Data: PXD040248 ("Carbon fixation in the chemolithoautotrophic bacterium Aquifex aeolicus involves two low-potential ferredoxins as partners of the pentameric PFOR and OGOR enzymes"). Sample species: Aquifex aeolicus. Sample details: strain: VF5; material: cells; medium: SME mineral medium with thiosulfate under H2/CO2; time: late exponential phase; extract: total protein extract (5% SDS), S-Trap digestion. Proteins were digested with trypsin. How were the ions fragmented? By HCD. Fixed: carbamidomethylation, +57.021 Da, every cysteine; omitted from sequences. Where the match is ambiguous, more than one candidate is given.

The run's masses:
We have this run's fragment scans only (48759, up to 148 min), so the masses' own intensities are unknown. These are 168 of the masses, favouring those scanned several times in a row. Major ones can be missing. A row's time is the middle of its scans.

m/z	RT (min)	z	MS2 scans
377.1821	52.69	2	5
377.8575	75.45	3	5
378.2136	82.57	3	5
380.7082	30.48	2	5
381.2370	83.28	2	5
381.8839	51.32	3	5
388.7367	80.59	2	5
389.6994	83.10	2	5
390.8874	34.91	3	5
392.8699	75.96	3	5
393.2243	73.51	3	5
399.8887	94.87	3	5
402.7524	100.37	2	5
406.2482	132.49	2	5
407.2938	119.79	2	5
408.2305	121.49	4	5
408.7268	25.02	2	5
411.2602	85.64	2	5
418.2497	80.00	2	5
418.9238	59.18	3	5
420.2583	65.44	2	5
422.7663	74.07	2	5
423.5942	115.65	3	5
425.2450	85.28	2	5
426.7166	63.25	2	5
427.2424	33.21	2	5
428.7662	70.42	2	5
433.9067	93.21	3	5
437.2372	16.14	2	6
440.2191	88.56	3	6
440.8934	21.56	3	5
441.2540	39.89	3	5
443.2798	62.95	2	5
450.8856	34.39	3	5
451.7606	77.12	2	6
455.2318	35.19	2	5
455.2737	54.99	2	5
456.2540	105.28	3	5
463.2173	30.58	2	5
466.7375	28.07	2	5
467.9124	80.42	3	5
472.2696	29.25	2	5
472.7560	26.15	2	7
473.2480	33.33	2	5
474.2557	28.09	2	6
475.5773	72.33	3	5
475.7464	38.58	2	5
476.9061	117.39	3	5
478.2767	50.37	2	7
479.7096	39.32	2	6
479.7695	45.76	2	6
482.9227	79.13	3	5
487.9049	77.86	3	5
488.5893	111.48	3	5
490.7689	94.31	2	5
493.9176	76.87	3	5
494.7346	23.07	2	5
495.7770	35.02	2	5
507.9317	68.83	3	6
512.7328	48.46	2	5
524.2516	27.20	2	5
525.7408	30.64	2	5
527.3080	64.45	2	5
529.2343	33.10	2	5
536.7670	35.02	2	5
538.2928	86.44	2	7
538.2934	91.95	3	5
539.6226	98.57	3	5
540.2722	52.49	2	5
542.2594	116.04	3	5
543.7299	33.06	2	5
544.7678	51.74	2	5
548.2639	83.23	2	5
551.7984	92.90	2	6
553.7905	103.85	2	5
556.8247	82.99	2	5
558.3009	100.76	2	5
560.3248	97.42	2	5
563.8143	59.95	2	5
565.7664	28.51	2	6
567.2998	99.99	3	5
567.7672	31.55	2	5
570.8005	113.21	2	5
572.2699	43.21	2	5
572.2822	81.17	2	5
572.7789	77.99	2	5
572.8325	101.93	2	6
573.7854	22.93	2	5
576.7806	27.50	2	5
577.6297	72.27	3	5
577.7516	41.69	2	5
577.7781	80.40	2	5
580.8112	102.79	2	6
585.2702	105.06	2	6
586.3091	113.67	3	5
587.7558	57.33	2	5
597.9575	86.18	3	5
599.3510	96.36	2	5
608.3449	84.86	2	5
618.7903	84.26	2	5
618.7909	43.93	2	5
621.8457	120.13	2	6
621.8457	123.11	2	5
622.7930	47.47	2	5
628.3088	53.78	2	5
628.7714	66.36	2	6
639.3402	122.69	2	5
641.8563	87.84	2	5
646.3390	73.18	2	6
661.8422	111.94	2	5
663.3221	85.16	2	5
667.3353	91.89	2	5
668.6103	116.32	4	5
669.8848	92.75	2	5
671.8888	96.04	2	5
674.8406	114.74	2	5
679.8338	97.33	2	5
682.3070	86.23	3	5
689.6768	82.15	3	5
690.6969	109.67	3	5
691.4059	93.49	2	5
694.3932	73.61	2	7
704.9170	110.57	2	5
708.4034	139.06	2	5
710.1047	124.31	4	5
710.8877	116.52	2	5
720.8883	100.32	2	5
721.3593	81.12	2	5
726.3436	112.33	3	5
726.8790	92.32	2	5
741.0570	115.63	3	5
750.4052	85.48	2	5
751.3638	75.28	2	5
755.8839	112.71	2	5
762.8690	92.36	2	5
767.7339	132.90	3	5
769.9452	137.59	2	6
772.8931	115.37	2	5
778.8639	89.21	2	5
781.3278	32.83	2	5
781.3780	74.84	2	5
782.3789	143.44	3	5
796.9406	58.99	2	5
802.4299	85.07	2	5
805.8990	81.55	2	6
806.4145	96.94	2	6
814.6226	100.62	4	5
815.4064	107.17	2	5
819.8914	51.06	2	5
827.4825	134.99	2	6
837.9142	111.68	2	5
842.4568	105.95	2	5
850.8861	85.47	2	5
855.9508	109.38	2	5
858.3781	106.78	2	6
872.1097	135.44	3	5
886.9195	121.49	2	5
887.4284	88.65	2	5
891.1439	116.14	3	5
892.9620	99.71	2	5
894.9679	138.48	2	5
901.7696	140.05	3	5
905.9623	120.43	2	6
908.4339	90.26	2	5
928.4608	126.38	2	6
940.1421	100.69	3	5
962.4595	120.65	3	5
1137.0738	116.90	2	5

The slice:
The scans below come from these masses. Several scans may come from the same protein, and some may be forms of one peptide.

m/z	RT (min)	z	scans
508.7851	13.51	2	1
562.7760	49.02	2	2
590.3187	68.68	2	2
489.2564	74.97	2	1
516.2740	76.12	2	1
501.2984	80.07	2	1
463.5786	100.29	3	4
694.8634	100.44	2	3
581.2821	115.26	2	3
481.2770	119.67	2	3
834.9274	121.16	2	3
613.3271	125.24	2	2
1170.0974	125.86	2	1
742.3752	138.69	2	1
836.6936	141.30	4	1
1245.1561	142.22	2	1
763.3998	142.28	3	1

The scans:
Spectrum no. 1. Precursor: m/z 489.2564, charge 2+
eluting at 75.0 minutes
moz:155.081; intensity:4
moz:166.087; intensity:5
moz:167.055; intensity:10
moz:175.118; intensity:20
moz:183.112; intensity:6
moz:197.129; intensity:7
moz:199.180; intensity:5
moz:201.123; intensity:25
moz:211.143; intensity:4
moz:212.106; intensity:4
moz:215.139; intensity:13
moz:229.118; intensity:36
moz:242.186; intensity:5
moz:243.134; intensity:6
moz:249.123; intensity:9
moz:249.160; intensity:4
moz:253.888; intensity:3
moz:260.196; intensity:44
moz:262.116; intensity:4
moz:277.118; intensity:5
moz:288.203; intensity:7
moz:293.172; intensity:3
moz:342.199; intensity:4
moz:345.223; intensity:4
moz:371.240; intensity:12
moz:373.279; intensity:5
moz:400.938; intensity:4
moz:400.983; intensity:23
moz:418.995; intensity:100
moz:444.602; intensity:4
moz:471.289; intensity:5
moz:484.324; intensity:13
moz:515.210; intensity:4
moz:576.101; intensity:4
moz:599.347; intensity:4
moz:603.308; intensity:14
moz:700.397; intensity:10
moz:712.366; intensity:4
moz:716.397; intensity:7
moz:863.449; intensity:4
Fragment matches:
y1 +R	175.118
y2 +L	288.203
y3 +G	345.223
y5 +EE	603.308
y6 +I	716.397
y7 +F	863.449
b3 +GGF	262.116
Suggested sequence: GGFIEEGLR
Probability correct: 90%
Other candidates: -
Source protein: Uncharacterized protein (aq_199, O66578)

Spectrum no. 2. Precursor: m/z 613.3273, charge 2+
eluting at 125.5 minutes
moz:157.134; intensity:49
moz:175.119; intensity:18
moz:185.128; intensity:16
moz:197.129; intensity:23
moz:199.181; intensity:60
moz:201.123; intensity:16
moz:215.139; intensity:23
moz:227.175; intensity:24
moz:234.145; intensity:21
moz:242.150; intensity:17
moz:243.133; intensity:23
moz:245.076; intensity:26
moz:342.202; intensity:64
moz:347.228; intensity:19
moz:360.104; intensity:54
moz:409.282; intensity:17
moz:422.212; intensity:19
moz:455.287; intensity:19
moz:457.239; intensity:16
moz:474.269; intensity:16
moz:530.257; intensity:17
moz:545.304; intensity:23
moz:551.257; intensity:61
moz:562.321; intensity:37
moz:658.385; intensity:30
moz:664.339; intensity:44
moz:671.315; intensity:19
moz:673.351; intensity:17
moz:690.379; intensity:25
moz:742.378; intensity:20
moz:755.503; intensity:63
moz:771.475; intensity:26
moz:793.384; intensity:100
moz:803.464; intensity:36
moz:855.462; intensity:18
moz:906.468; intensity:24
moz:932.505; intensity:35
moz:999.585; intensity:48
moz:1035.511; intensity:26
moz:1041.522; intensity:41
Fragment matches:
y6	742.378
y7 +I	855.462
y9 +GE	1041.522
b2 +AI	185.128
b3 +G	242.150
a2	157.134
Suggested sequence: AIGEIGLDFYK
Probability correct: 90%
Other candidates: -
Source protein: Radical SAM core domain-containing protein (aq_2060, O67843)

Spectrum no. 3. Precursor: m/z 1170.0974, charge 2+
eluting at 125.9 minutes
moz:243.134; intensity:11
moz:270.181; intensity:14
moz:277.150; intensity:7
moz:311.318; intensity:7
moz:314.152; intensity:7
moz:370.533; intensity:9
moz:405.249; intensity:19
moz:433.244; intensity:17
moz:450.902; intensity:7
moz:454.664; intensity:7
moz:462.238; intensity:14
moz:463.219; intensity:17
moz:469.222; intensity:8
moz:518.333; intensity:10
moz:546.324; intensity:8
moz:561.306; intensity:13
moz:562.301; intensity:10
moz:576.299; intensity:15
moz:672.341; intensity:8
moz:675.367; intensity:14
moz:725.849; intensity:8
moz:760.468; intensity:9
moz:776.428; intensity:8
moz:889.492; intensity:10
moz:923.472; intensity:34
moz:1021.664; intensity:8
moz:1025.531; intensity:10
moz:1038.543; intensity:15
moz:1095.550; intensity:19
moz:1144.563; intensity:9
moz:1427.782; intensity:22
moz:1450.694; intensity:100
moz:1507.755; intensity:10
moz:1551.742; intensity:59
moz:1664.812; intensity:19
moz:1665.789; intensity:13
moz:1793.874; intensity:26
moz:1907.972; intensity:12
Fragment matches:
y3 +WEK	462.238
y4 +V	561.306
y7 +PHQ	923.472
y9 +AT	1095.550
y12 +PEE	1450.694
y12^2	725.849
y13 +T	1551.742
y14 +I	1664.812
y15 +E	1793.874
b3 +LVG	270.181
b4 +Y	433.244
b5 +I	546.324
b6 +E	675.367
b8 +IT	889.492
y5-NH3	672.341
a4	405.249
a5	518.333
int(IE)	243.134
int(GYIE)	463.219
Suggested sequence: LVGYIEITPEEATPHQVWEK
Probability correct: 99%
Other candidates: -
Source protein: Uncharacterized protein (aq_199, O66578)

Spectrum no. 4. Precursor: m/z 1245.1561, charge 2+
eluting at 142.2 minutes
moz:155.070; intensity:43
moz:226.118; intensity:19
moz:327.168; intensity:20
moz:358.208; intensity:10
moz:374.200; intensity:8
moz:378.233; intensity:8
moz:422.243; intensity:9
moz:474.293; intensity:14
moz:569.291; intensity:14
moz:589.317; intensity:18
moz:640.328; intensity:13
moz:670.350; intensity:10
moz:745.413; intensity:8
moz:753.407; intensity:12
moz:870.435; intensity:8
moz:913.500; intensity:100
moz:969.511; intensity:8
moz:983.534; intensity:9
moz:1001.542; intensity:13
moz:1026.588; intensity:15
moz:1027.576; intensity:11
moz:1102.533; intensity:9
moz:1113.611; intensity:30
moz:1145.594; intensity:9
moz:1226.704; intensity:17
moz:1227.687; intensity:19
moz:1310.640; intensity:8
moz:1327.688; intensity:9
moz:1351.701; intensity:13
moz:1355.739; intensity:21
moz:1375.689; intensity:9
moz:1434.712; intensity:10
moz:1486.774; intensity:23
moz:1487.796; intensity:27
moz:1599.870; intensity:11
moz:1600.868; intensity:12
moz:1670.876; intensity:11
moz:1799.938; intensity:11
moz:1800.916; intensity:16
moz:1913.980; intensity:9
Fragment matches: no ion series assigned
Suggested sequence: no peptide assigned
Several fragments fit a peptide of similar m/z: FTPQTIEALMEISLPAGVDVEVK [z=2] - y4 474.293, y5 589.317, y7 745.413, y9 913.500, y10 1026.588, y11 1113.611, y12 1226.704, y13 1355.739, y14 1486.774, y15 1599.870, y17 1799.938

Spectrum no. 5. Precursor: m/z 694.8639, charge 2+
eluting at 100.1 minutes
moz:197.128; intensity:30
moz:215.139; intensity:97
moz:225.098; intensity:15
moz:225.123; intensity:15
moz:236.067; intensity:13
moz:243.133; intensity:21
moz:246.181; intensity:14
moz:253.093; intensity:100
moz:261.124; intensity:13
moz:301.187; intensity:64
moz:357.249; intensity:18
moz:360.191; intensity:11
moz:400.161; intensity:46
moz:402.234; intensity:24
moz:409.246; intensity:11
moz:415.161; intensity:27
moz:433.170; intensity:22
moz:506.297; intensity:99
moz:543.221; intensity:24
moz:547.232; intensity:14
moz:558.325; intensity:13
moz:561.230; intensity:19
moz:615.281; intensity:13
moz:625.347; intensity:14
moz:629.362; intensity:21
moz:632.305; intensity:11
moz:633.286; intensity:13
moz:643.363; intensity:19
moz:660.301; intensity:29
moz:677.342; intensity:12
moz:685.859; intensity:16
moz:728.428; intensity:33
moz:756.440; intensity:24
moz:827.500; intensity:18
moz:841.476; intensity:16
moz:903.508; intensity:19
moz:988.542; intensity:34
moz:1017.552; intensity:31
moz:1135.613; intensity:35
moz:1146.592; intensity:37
Fragment matches:
y2 +VK	246.181
y3 +Y	409.246
y4 +P	506.297
y6 +LH	756.440
y7 +F	903.508
y8 +N	1017.552
y9 +E	1146.592
b2 +EI	243.133
b5 +ENF	633.286
b2-H2O	225.123
b5-H2O	615.281
a2	215.139
p-H2O^2	685.859
int(PYV)	360.191
Suggested sequence: EIENFLHPYVK
Probability correct: 99%
Other candidates: -
Source protein: Uncharacterized protein (aq_199, O66578)

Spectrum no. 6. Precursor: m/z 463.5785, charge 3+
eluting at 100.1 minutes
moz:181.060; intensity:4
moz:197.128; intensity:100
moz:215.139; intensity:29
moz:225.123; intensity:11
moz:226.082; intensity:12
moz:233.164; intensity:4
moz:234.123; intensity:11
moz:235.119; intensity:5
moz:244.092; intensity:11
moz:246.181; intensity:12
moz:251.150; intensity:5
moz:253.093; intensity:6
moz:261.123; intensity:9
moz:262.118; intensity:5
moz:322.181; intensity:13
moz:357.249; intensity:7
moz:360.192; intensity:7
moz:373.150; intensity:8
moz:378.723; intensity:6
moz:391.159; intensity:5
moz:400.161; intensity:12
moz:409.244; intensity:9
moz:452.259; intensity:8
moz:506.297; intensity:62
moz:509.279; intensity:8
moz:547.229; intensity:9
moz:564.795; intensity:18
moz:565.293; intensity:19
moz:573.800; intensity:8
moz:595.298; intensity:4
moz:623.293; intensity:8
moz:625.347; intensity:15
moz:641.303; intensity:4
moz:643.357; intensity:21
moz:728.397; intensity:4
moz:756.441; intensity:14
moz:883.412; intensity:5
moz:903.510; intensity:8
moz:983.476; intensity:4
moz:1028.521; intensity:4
Same neutral mass as scan 5, at another charge and at about the same time. The peaks in common include scan 5's y2, y3, y4, y6 and y7.
Fragment matches:
y2 +VK	246.181
y3 +Y	409.244
y4 +P	506.297
y5 +H	643.357
y5^2	322.181
y6 +L	756.441
y6^2	378.723
y7 +F	903.510
y7^2	452.259
y8^2 +N	509.279
y9^2 +E	573.800
y9-H2O^2	564.795
y9-NH3^2	565.293
b2-H2O	225.123
a2	215.139
int(EN-H2O)	226.082
int(NF-CO)	234.123
int(HP)	235.119
int(EN)	244.092
int(LH)	251.150
int(PY)	261.123
int(NF)	262.118
int(PYV)	360.192
int(ENF-H2O)	373.150
int(ENF)	391.159
Suggested sequence: EIENFLHPYVK
Probability correct: 99%
Other candidates: -
Source protein: Uncharacterized protein (aq_199, O66578)

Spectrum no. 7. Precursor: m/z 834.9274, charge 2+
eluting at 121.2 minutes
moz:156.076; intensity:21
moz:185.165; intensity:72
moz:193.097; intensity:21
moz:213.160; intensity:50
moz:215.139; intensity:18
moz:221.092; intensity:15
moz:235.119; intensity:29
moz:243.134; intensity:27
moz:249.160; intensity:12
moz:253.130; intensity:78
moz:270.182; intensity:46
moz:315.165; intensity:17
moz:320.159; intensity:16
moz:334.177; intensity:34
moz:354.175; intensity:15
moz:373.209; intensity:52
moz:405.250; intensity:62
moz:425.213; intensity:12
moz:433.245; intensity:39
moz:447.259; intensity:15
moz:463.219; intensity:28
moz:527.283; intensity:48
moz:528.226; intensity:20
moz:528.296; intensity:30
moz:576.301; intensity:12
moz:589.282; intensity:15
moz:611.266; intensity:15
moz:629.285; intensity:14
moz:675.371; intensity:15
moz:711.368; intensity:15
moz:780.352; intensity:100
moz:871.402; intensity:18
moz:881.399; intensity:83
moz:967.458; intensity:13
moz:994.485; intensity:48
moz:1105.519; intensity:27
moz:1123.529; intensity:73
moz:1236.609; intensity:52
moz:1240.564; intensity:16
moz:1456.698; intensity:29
Compared with scan 3, the neutral mass is about 670.34 Da lighter. The peaks in common include scan 3's b3, b4 and b6. Moved by the same mass: that scan's y7 to 253.130 (y2 here), y9 to 425.213 (y4 here), y12 to 780.352 (y7 here), y13 to 881.399 (y8 here), y14 to 994.485 (y9 here).
Fragment matches:
y1 +H	156.076
y2 +P	253.130
y3 +T	354.175
y4 +A	425.213
y7 +PEE	780.352
y8 +T	881.399
y9 +I	994.485
y10 +E	1123.529
y11 +I	1236.609
y13 +GY	1456.698
b2 +LV	213.160
b3 +G	270.182
b4 +Y	433.245
b6 +IE	675.371
y2-H2O	235.119
y10-H2O	1105.519
a2	185.165
a4	405.250
int(GY-CO)	193.097
int(IT)	215.139
int(GY)	221.092
int(IE)	243.134
int(VGY)	320.159
int(GYI)	334.177
int(GYIE)	463.219
Suggested sequence: LVGYIEITPEEATPH
Probability correct: 99%
Other candidates: -
Source protein: Uncharacterized protein (aq_199, O66578)

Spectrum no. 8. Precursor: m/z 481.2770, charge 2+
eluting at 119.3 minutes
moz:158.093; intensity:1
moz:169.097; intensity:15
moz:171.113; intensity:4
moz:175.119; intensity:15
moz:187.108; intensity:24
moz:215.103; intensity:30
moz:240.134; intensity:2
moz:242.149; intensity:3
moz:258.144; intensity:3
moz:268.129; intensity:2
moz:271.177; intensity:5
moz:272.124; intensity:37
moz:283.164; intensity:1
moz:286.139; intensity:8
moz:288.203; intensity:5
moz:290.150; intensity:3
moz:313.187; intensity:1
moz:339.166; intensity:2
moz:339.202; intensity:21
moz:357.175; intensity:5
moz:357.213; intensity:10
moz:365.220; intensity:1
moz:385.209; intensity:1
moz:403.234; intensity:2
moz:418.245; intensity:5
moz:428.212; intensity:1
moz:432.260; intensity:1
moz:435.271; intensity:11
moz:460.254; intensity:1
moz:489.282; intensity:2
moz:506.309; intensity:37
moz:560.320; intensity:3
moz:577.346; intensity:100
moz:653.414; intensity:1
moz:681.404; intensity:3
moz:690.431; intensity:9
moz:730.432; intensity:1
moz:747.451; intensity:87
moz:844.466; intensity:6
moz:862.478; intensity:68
Fragment matches:
y1 +R	175.119
y2 +L	288.203
y3 +F	435.271
y4 +A	506.309
y5 +A	577.346
y6 +L	690.431
y7 +G	747.451
y8 +D	862.478
b2 +VD	215.103
b3 +G	272.124
b4 +L	385.209
y1-NH3	158.093
y2-NH3	271.177
y3-NH3	418.245
y4-NH3	489.282
y5-NH3	560.320
y8-H2O	844.466
a2	187.108
a4	357.213
int(GL)	171.113
int(GLA)	242.149
int(DGL)	286.139
int(AAF)	290.150
int(GLAA)	313.187
int(DGLA)	357.175
int(LAAF)	403.234
Suggested sequence: VDGLAAFLR
Probability correct: 99%
Other candidates: -
Source protein: Uncharacterized protein (aq_199, O66578)

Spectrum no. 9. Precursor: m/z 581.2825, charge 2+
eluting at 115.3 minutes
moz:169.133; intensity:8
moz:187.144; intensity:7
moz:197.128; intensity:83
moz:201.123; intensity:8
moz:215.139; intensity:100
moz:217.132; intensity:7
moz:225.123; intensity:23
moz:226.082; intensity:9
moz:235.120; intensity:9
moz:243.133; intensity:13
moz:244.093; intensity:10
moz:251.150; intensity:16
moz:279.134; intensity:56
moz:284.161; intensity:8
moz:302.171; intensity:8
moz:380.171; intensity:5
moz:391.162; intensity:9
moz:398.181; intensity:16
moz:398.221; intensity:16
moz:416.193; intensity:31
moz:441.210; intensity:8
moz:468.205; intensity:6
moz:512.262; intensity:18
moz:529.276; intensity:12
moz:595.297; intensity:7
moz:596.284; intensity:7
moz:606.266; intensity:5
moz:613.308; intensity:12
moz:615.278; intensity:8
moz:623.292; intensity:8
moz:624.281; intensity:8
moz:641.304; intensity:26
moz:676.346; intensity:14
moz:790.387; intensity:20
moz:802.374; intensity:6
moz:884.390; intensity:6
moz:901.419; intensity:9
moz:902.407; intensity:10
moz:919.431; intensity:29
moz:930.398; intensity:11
Relative to scan 5, the neutral mass is about 227.16 Da lighter. The peaks in common include that scan's b2. Shifted by that mass: scan 5's y4 to 279.134 (y2 here), y6 to 529.276 (y4 here), y7 to 676.346 (y5 here), y8 to 790.387 (y6 here), y9 to 919.431 (y7 here).
Fragment matches:
y2 +PY	279.134
y3 +H	416.193
y4 +L	529.276
y5 +F	676.346
y6 +N	790.387
y7 +E	919.431
b2 +EI	243.133
y3-H2O	398.181
y7-H2O	901.419
y7-NH3	902.407
b2-H2O	225.123
b4-H2O	468.205
b5-H2O	615.278
a2	215.139
int(EN-H2O)	226.082
int(HP)	235.120
int(EN)	244.093
int(LH)	251.150
int(ENF)	391.162
int(FLH)	398.221
int(NFLH)	512.262
Suggested sequence: EIENFLHPY
Probability correct: 99%
Other candidates: -
Source protein: Uncharacterized protein (aq_199, O66578)

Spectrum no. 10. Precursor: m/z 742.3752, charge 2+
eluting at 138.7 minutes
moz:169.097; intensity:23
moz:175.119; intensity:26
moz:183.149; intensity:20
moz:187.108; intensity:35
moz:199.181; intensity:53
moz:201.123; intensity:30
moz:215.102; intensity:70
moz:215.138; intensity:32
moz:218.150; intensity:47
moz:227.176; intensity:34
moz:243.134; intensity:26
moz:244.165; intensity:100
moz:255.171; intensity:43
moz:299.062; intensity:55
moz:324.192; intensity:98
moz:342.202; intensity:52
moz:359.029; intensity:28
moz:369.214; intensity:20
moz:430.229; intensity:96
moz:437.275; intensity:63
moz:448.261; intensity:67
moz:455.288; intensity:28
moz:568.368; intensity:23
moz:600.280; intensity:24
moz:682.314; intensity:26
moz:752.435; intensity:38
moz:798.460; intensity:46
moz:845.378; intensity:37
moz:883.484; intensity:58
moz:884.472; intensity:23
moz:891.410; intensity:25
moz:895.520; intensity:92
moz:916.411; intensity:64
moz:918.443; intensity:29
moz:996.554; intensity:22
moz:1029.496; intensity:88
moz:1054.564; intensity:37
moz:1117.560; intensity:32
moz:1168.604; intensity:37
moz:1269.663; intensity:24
Fragment matches:
y2 +PK	244.165
y6	752.435
y7 +M	883.484
y8 +L	996.554
y10 +N(+0.98)G	1168.604
y11 +T	1269.663
b2 +VD	215.102
a2	187.108
Suggested sequence: VDTN(+0.98)GLMFTFLPK
Probability correct: 35%
Other candidates: -
Source protein: Radical SAM core domain-containing protein (aq_2060, O67843), if the peptide is right

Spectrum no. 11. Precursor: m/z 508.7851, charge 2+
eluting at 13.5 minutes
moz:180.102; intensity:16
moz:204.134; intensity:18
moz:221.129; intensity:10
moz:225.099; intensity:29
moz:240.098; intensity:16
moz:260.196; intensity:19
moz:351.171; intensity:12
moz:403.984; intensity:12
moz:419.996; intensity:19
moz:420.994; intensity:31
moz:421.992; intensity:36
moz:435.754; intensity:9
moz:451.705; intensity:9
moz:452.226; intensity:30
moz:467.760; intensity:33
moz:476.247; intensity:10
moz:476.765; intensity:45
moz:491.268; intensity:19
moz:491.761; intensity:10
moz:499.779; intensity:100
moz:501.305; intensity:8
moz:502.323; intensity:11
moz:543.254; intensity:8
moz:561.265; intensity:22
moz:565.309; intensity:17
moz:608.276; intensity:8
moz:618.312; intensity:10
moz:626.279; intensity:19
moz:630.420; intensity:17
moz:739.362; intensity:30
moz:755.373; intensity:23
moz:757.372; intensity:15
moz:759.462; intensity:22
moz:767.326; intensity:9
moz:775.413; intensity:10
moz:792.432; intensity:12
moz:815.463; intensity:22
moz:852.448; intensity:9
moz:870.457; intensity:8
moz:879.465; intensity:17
Fragment matches:
y2 +IK	260.196
y4 +EI	502.323
y5 +K	630.420
y6 +E	759.462
b6	757.372
b7 +I	870.457
y7-NH3^2	435.754
b2-H2O	240.098
b5-H2O	626.279
b6-H2O	739.362
b7-H2O	852.448
p-H2O^2	499.779
Suggested sequence: EQEKEIIK
Probability correct: 99%
Other candidates: -
Source protein: Uncharacterized protein (aq_199, O66578)

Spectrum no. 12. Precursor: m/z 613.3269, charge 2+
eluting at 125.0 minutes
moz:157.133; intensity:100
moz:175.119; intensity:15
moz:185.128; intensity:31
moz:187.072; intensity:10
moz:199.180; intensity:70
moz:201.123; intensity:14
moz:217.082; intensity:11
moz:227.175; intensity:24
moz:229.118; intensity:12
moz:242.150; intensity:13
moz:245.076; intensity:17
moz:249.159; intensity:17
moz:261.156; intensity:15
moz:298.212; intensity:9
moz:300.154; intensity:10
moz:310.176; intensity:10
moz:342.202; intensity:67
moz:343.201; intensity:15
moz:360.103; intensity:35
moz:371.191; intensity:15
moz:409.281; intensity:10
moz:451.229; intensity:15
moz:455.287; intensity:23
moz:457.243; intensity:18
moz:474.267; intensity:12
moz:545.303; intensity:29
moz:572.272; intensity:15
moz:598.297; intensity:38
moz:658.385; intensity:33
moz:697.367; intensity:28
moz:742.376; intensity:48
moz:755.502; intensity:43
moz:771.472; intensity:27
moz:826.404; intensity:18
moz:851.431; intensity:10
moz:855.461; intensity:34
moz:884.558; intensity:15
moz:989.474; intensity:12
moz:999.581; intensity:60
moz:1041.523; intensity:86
The same precursor as scan 2 and at about the same time. The peaks in common include scan 2's b2, b3, y6, y7 and y9.
Fragment matches:
y2 +YK	310.176
y3 +F	457.243
y4 +D	572.272
y6 +GL	742.376
y7 +I	855.461
y9 +GE	1041.523
b2 +AI	185.128
b3 +G	242.150
b4 +E	371.191
a2	157.133
int(IGE)	300.154
Suggested sequence: AIGEIGLDFYK
Probability correct: 99%
Other candidates: -
Source protein: Radical SAM core domain-containing protein (aq_2060, O67843)
Probably mixed in: YIKPGYEYEVFFER [z=3] - y1 175.119, y3 451.229, y4 598.297, y5 697.367, y6 826.404, b7 851.431, y7 989.474

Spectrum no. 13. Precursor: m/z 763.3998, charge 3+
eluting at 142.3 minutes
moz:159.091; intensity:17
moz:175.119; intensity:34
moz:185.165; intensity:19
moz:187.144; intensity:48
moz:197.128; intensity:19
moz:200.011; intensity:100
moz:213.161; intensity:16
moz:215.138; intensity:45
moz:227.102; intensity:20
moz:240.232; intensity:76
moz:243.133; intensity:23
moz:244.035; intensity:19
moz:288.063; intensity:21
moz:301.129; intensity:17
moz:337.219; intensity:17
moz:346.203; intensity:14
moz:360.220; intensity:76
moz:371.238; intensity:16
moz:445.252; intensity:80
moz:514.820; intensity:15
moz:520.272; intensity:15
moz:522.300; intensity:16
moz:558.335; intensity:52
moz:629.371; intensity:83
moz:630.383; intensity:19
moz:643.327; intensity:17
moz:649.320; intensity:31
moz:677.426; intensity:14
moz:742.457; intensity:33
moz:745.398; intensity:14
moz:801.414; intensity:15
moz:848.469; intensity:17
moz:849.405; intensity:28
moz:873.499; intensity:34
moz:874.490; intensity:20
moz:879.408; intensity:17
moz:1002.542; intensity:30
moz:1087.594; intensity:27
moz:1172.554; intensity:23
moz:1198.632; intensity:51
Fragment matches:
y1 +R	175.119
y4 +GNV	445.252
y5 +I	558.335
y6 +A	629.371
y7 +L	742.457
y8 +M	873.499
y9 +E	1002.542
b3 +GWG	301.129
b12	1172.554
imm(W)	159.091
Suggested sequence: GWGLAVN(+0.98)GTSEVLEMLAIGNVR as its M+1 isotope
Probability correct: 90%
Other candidates: -
Source protein: Uncharacterized protein (aq_199, O66578)

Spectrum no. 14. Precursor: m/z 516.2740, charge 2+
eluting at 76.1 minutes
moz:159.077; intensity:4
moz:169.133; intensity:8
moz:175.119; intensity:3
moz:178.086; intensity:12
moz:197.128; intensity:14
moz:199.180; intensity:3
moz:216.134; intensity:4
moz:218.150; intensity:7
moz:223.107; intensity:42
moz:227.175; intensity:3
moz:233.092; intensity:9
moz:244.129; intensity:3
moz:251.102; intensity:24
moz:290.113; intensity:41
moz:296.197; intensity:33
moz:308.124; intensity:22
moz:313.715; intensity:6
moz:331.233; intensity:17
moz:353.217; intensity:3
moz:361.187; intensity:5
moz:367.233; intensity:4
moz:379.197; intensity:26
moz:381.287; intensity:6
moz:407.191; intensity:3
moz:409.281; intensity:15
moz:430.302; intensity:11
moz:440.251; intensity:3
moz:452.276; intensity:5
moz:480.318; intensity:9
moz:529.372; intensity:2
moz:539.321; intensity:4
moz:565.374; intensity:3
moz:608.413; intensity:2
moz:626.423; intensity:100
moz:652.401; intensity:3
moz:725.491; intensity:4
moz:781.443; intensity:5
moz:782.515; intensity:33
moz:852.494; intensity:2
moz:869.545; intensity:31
Fragment matches: no ion series assigned
Suggested sequence: no reliable match

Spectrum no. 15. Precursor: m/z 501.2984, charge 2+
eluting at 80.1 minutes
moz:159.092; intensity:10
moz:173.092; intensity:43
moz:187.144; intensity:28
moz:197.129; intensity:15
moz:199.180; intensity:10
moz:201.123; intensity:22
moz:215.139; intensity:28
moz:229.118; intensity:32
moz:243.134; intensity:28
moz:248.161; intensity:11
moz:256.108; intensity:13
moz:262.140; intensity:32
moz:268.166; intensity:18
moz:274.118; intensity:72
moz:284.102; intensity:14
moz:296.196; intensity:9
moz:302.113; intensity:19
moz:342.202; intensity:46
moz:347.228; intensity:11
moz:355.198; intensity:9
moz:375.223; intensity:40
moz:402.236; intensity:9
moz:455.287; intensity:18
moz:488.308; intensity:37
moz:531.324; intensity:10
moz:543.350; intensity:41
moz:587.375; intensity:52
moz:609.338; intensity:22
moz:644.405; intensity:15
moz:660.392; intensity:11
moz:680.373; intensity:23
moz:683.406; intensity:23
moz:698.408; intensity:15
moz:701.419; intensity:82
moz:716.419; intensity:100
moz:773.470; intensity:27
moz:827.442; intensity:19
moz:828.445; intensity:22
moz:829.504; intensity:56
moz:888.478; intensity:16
Fragment matches:
y2 +DK	262.140
y3 +I	375.223
y4 +I	488.308
y5 +V	587.375
y6 +E	716.419
y7 +I	829.504
b2 +AT	173.092
y6-H2O	698.408
b3-H2O	268.166
int(IEV)	342.202
int(IEVI)	455.287
Suggested sequence: ATIEVIIDK
Probability correct: 99%
Other candidates: -
Source protein: Uncharacterized protein (aq_199, O66578)

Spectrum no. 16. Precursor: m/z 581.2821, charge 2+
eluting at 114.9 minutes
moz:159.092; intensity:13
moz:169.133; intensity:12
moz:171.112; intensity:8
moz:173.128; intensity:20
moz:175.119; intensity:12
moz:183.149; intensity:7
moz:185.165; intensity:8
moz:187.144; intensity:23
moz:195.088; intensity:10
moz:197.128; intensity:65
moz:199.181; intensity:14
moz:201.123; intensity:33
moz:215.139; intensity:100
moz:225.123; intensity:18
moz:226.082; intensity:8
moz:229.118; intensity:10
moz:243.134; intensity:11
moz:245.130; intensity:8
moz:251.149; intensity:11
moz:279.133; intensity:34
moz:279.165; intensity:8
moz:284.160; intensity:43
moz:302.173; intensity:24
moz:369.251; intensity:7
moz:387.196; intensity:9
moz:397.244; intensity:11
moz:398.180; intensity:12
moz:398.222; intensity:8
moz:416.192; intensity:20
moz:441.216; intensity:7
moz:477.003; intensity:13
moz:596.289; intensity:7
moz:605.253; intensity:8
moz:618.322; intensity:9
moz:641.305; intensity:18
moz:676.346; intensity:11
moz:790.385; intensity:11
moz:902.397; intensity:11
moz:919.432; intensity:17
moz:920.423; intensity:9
Same precursor as scan 9 and at about the same time. Shared peaks include scan 9's b2, y2, y3, y5, y6 and y7.
Fragment matches:
y2 +PY	279.133
y3 +H	416.192
y5 +FL	676.346
y6 +N	790.385
y7 +E	919.432
b2 +EI	243.134
y3-H2O	398.180
y7-NH3	902.397
b2-H2O	225.123
a2	215.139
Suggested sequence: EIENFLHPY
Probability correct: 99%
Other candidates: -
Source protein: Uncharacterized protein (aq_199, O66578)

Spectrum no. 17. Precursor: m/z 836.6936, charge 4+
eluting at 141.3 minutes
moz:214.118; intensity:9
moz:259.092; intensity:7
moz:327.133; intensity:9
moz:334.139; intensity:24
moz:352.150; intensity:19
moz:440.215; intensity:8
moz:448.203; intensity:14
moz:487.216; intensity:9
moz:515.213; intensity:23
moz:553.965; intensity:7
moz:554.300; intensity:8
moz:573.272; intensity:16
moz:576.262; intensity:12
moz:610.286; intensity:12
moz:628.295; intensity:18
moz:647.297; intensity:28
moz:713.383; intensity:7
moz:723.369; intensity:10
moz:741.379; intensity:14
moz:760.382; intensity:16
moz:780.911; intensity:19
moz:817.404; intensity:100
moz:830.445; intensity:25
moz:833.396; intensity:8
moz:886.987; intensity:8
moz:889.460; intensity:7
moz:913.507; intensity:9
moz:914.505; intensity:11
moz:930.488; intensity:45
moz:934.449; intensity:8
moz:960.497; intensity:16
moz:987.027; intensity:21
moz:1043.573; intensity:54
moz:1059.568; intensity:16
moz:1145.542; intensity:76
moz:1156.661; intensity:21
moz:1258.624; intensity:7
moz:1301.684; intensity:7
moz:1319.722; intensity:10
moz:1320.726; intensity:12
Fragment matches:
y7	833.396
y8 +T	934.449
y10 +PN	1145.542
y10^2	573.272
y11 +L	1258.624
b14^2	780.911
b15^2 +V	830.445
b15^3	553.965
b16^2 +L	886.987
b18^2 +AE	987.027
b19^2 +L	1043.573
y4-NH3	487.216
b17-H2O^2	913.507
b15^3+i	554.300
Suggested sequence: GKPNKPTNIFYTAQVLAELLPNTSLEDVDR
Probability correct: 90%
Other candidates: -
Source protein: Radical SAM core domain-containing protein (aq_2060, O67843)

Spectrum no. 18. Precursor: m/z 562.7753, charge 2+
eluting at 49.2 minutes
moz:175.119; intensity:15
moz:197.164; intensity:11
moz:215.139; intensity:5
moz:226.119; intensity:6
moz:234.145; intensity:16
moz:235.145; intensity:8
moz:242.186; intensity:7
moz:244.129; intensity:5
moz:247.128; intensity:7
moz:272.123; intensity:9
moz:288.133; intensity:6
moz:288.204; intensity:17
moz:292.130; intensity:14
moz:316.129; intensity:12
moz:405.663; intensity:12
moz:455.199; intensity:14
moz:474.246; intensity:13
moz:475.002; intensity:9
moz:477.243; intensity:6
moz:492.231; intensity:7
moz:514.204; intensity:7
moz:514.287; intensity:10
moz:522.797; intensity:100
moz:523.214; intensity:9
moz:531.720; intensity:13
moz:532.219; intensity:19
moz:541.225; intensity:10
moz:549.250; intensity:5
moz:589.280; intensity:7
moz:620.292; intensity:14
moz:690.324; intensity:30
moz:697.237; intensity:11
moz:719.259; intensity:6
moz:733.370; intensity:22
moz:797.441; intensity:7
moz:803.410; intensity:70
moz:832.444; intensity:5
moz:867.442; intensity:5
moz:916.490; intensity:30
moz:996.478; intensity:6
Fragment matches: no ion series assigned
Suggested sequence: none found

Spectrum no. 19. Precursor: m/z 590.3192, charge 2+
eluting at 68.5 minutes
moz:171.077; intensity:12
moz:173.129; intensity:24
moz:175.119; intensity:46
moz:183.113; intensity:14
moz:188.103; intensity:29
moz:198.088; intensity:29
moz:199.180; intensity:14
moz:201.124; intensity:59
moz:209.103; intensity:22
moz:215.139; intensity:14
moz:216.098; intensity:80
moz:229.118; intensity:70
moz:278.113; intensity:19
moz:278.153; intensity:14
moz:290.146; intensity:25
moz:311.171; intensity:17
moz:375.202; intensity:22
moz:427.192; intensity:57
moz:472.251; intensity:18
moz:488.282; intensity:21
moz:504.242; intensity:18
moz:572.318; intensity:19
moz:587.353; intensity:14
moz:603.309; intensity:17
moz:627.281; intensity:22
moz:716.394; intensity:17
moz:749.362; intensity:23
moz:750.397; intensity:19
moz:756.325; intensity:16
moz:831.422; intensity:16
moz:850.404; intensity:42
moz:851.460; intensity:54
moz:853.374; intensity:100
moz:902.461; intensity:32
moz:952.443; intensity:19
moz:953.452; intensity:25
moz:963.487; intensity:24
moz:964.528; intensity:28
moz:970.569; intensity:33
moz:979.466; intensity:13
Fragment matches:
y3 +NNK	375.202
y4 +I	488.282
y5 +V	587.353
y7 +TY	851.460
y8 +I	964.528
b2 +NT	216.098
b2-H2O	198.088
b3-H2O	311.171
b8-NH3	902.461
a2	188.103
Suggested sequence: NTITYVINNK
Probability correct: 99%
Other candidates: -
Source protein: Radical SAM core domain-containing protein (aq_2060, O67843)
Probably mixed in: EVVPEGYEMK [z=2] - b2 229.118, y2 278.153, y5 627.281, y6 756.325, y7 853.374, y8 952.443

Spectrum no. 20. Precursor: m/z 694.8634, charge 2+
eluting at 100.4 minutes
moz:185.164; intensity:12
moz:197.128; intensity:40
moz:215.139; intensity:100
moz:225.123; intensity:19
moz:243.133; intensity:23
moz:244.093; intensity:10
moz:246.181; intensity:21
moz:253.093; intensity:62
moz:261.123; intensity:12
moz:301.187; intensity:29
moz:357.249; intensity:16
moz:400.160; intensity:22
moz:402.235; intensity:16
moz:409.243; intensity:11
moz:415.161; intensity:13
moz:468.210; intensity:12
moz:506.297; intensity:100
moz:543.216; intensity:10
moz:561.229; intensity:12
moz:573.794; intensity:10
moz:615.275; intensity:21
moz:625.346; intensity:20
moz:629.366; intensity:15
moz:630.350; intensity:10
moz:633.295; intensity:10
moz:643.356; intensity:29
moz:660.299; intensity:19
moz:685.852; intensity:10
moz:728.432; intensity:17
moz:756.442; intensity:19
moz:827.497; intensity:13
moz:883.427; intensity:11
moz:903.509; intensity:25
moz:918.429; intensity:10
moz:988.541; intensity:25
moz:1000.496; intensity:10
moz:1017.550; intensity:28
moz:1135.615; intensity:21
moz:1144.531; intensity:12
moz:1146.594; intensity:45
Same precursor as scan 5 and at about the same time. The peaks in common include scan 5's b5, y2, y3, y4, y6, y7, y8 and y9.
Fragment matches:
y2 +VK	246.181
y3 +Y	409.243
y4 +P	506.297
y5 +H	643.356
y6 +L	756.442
y7 +F	903.509
y8 +N	1017.550
y9 +E	1146.594
y9^2	573.794
y10^2 +I	630.350
b2 +EI	243.133
b5 +ENF	633.295
b7 +LH	883.427
b2-H2O	225.123
b4-H2O	468.210
b5-H2O	615.275
a2	215.139
p-H2O^2	685.852
int(EN)	244.093
int(PY)	261.123
Suggested sequence: EIENFLHPYVK
Probability correct: 99%
Other candidates: -
Source protein: Uncharacterized protein (aq_199, O66578)

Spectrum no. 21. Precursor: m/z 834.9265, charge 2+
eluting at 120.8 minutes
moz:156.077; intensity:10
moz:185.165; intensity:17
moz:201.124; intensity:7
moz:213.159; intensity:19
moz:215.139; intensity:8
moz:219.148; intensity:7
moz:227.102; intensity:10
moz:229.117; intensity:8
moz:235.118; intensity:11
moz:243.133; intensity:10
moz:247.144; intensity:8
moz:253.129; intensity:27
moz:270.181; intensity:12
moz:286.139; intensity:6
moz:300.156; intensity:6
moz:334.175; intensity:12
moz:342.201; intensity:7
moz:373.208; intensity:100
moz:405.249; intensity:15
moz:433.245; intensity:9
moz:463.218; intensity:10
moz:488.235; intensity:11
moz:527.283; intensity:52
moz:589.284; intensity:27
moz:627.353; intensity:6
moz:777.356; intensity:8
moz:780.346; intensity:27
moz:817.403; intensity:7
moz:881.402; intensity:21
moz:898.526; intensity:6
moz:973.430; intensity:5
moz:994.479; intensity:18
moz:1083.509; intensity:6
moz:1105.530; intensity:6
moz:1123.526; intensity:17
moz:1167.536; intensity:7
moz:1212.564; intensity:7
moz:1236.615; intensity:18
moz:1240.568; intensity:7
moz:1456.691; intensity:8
The same precursor as scan 7 and at about the same time. Shared peaks include scan 7's y1, y2, y7, y8, y9, y10, y11 and y13.
Fragment matches:
y1 +H	156.077
y2 +P	253.129
y7	780.346
y8 +T	881.402
y9 +I	994.479
y10 +E	1123.526
y11 +I	1236.615
y13 +GY	1456.691
b2 +LV	213.159
b3 +G	270.181
b4 +Y	433.245
y2-H2O	235.118
y10-H2O	1105.530
a2	185.165
a4	405.249
int(GYI)	334.175
int(GYIE)	463.218
Suggested sequence: LVGYIEITPEEATPH
Probability correct: 99%
Other candidates: -
Source protein: Uncharacterized protein (aq_199, O66578)

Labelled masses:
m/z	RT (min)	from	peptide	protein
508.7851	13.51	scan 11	EQEKEIIK	Uncharacterized protein (O66578)
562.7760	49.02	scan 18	not assigned	-
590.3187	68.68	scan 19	NTITYVINNK	Radical SAM core domain-containing protein (O67843)
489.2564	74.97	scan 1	GGFIEEGLR	Uncharacterized protein (O66578)
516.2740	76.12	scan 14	not assigned	-
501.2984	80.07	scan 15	ATIEVIIDK	Uncharacterized protein (O66578)
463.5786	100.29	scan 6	EIENFLHPYVK	Uncharacterized protein (O66578)
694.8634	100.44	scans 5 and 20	EIENFLHPYVK	Uncharacterized protein (O66578)
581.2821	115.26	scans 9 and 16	EIENFLHPY	Uncharacterized protein (O66578)
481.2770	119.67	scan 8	VDGLAAFLR	Uncharacterized protein (O66578)
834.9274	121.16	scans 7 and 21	LVGYIEITPEEATPH	Uncharacterized protein (O66578)
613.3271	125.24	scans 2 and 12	AIGEIGLDFYK	Radical SAM core domain-containing protein (O67843)
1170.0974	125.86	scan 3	LVGYIEITPEEATPHQVWEK	Uncharacterized protein (O66578)
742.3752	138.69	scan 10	VDTN(+0.98)GLMFTFLPK (only a guess)	Radical SAM core domain-containing protein (O67843), if the peptide is right
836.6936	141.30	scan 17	GKPNKPTNIFYTAQVLAELLPNTSLEDVDR	Radical SAM core domain-containing protein (O67843)
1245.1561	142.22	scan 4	not assigned	-
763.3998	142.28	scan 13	GWGLAVN(+0.98)GTSEVLEMLAIGNVR as its M+1 isotope	Uncharacterized protein (O66578)

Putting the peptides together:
- Scans 1, 3, 5, 6, 7, 8, 9, 11, 13, 15, 16, 20 and 21: 9 peptides of Uncharacterized protein (aq_199, O66578). These scans cover residues 242-261, 264-283, 294-301, 308-329, 382-390 and 396-404 of its 407 residues.
- Scans 2, 12, 17 and 19: 3 peptides of Radical SAM core domain-containing protein (aq_2060, O67843). These scans cover residues 85-95, 210-239 and 258-267 of its 454 residues. Scan 10 may belong here too.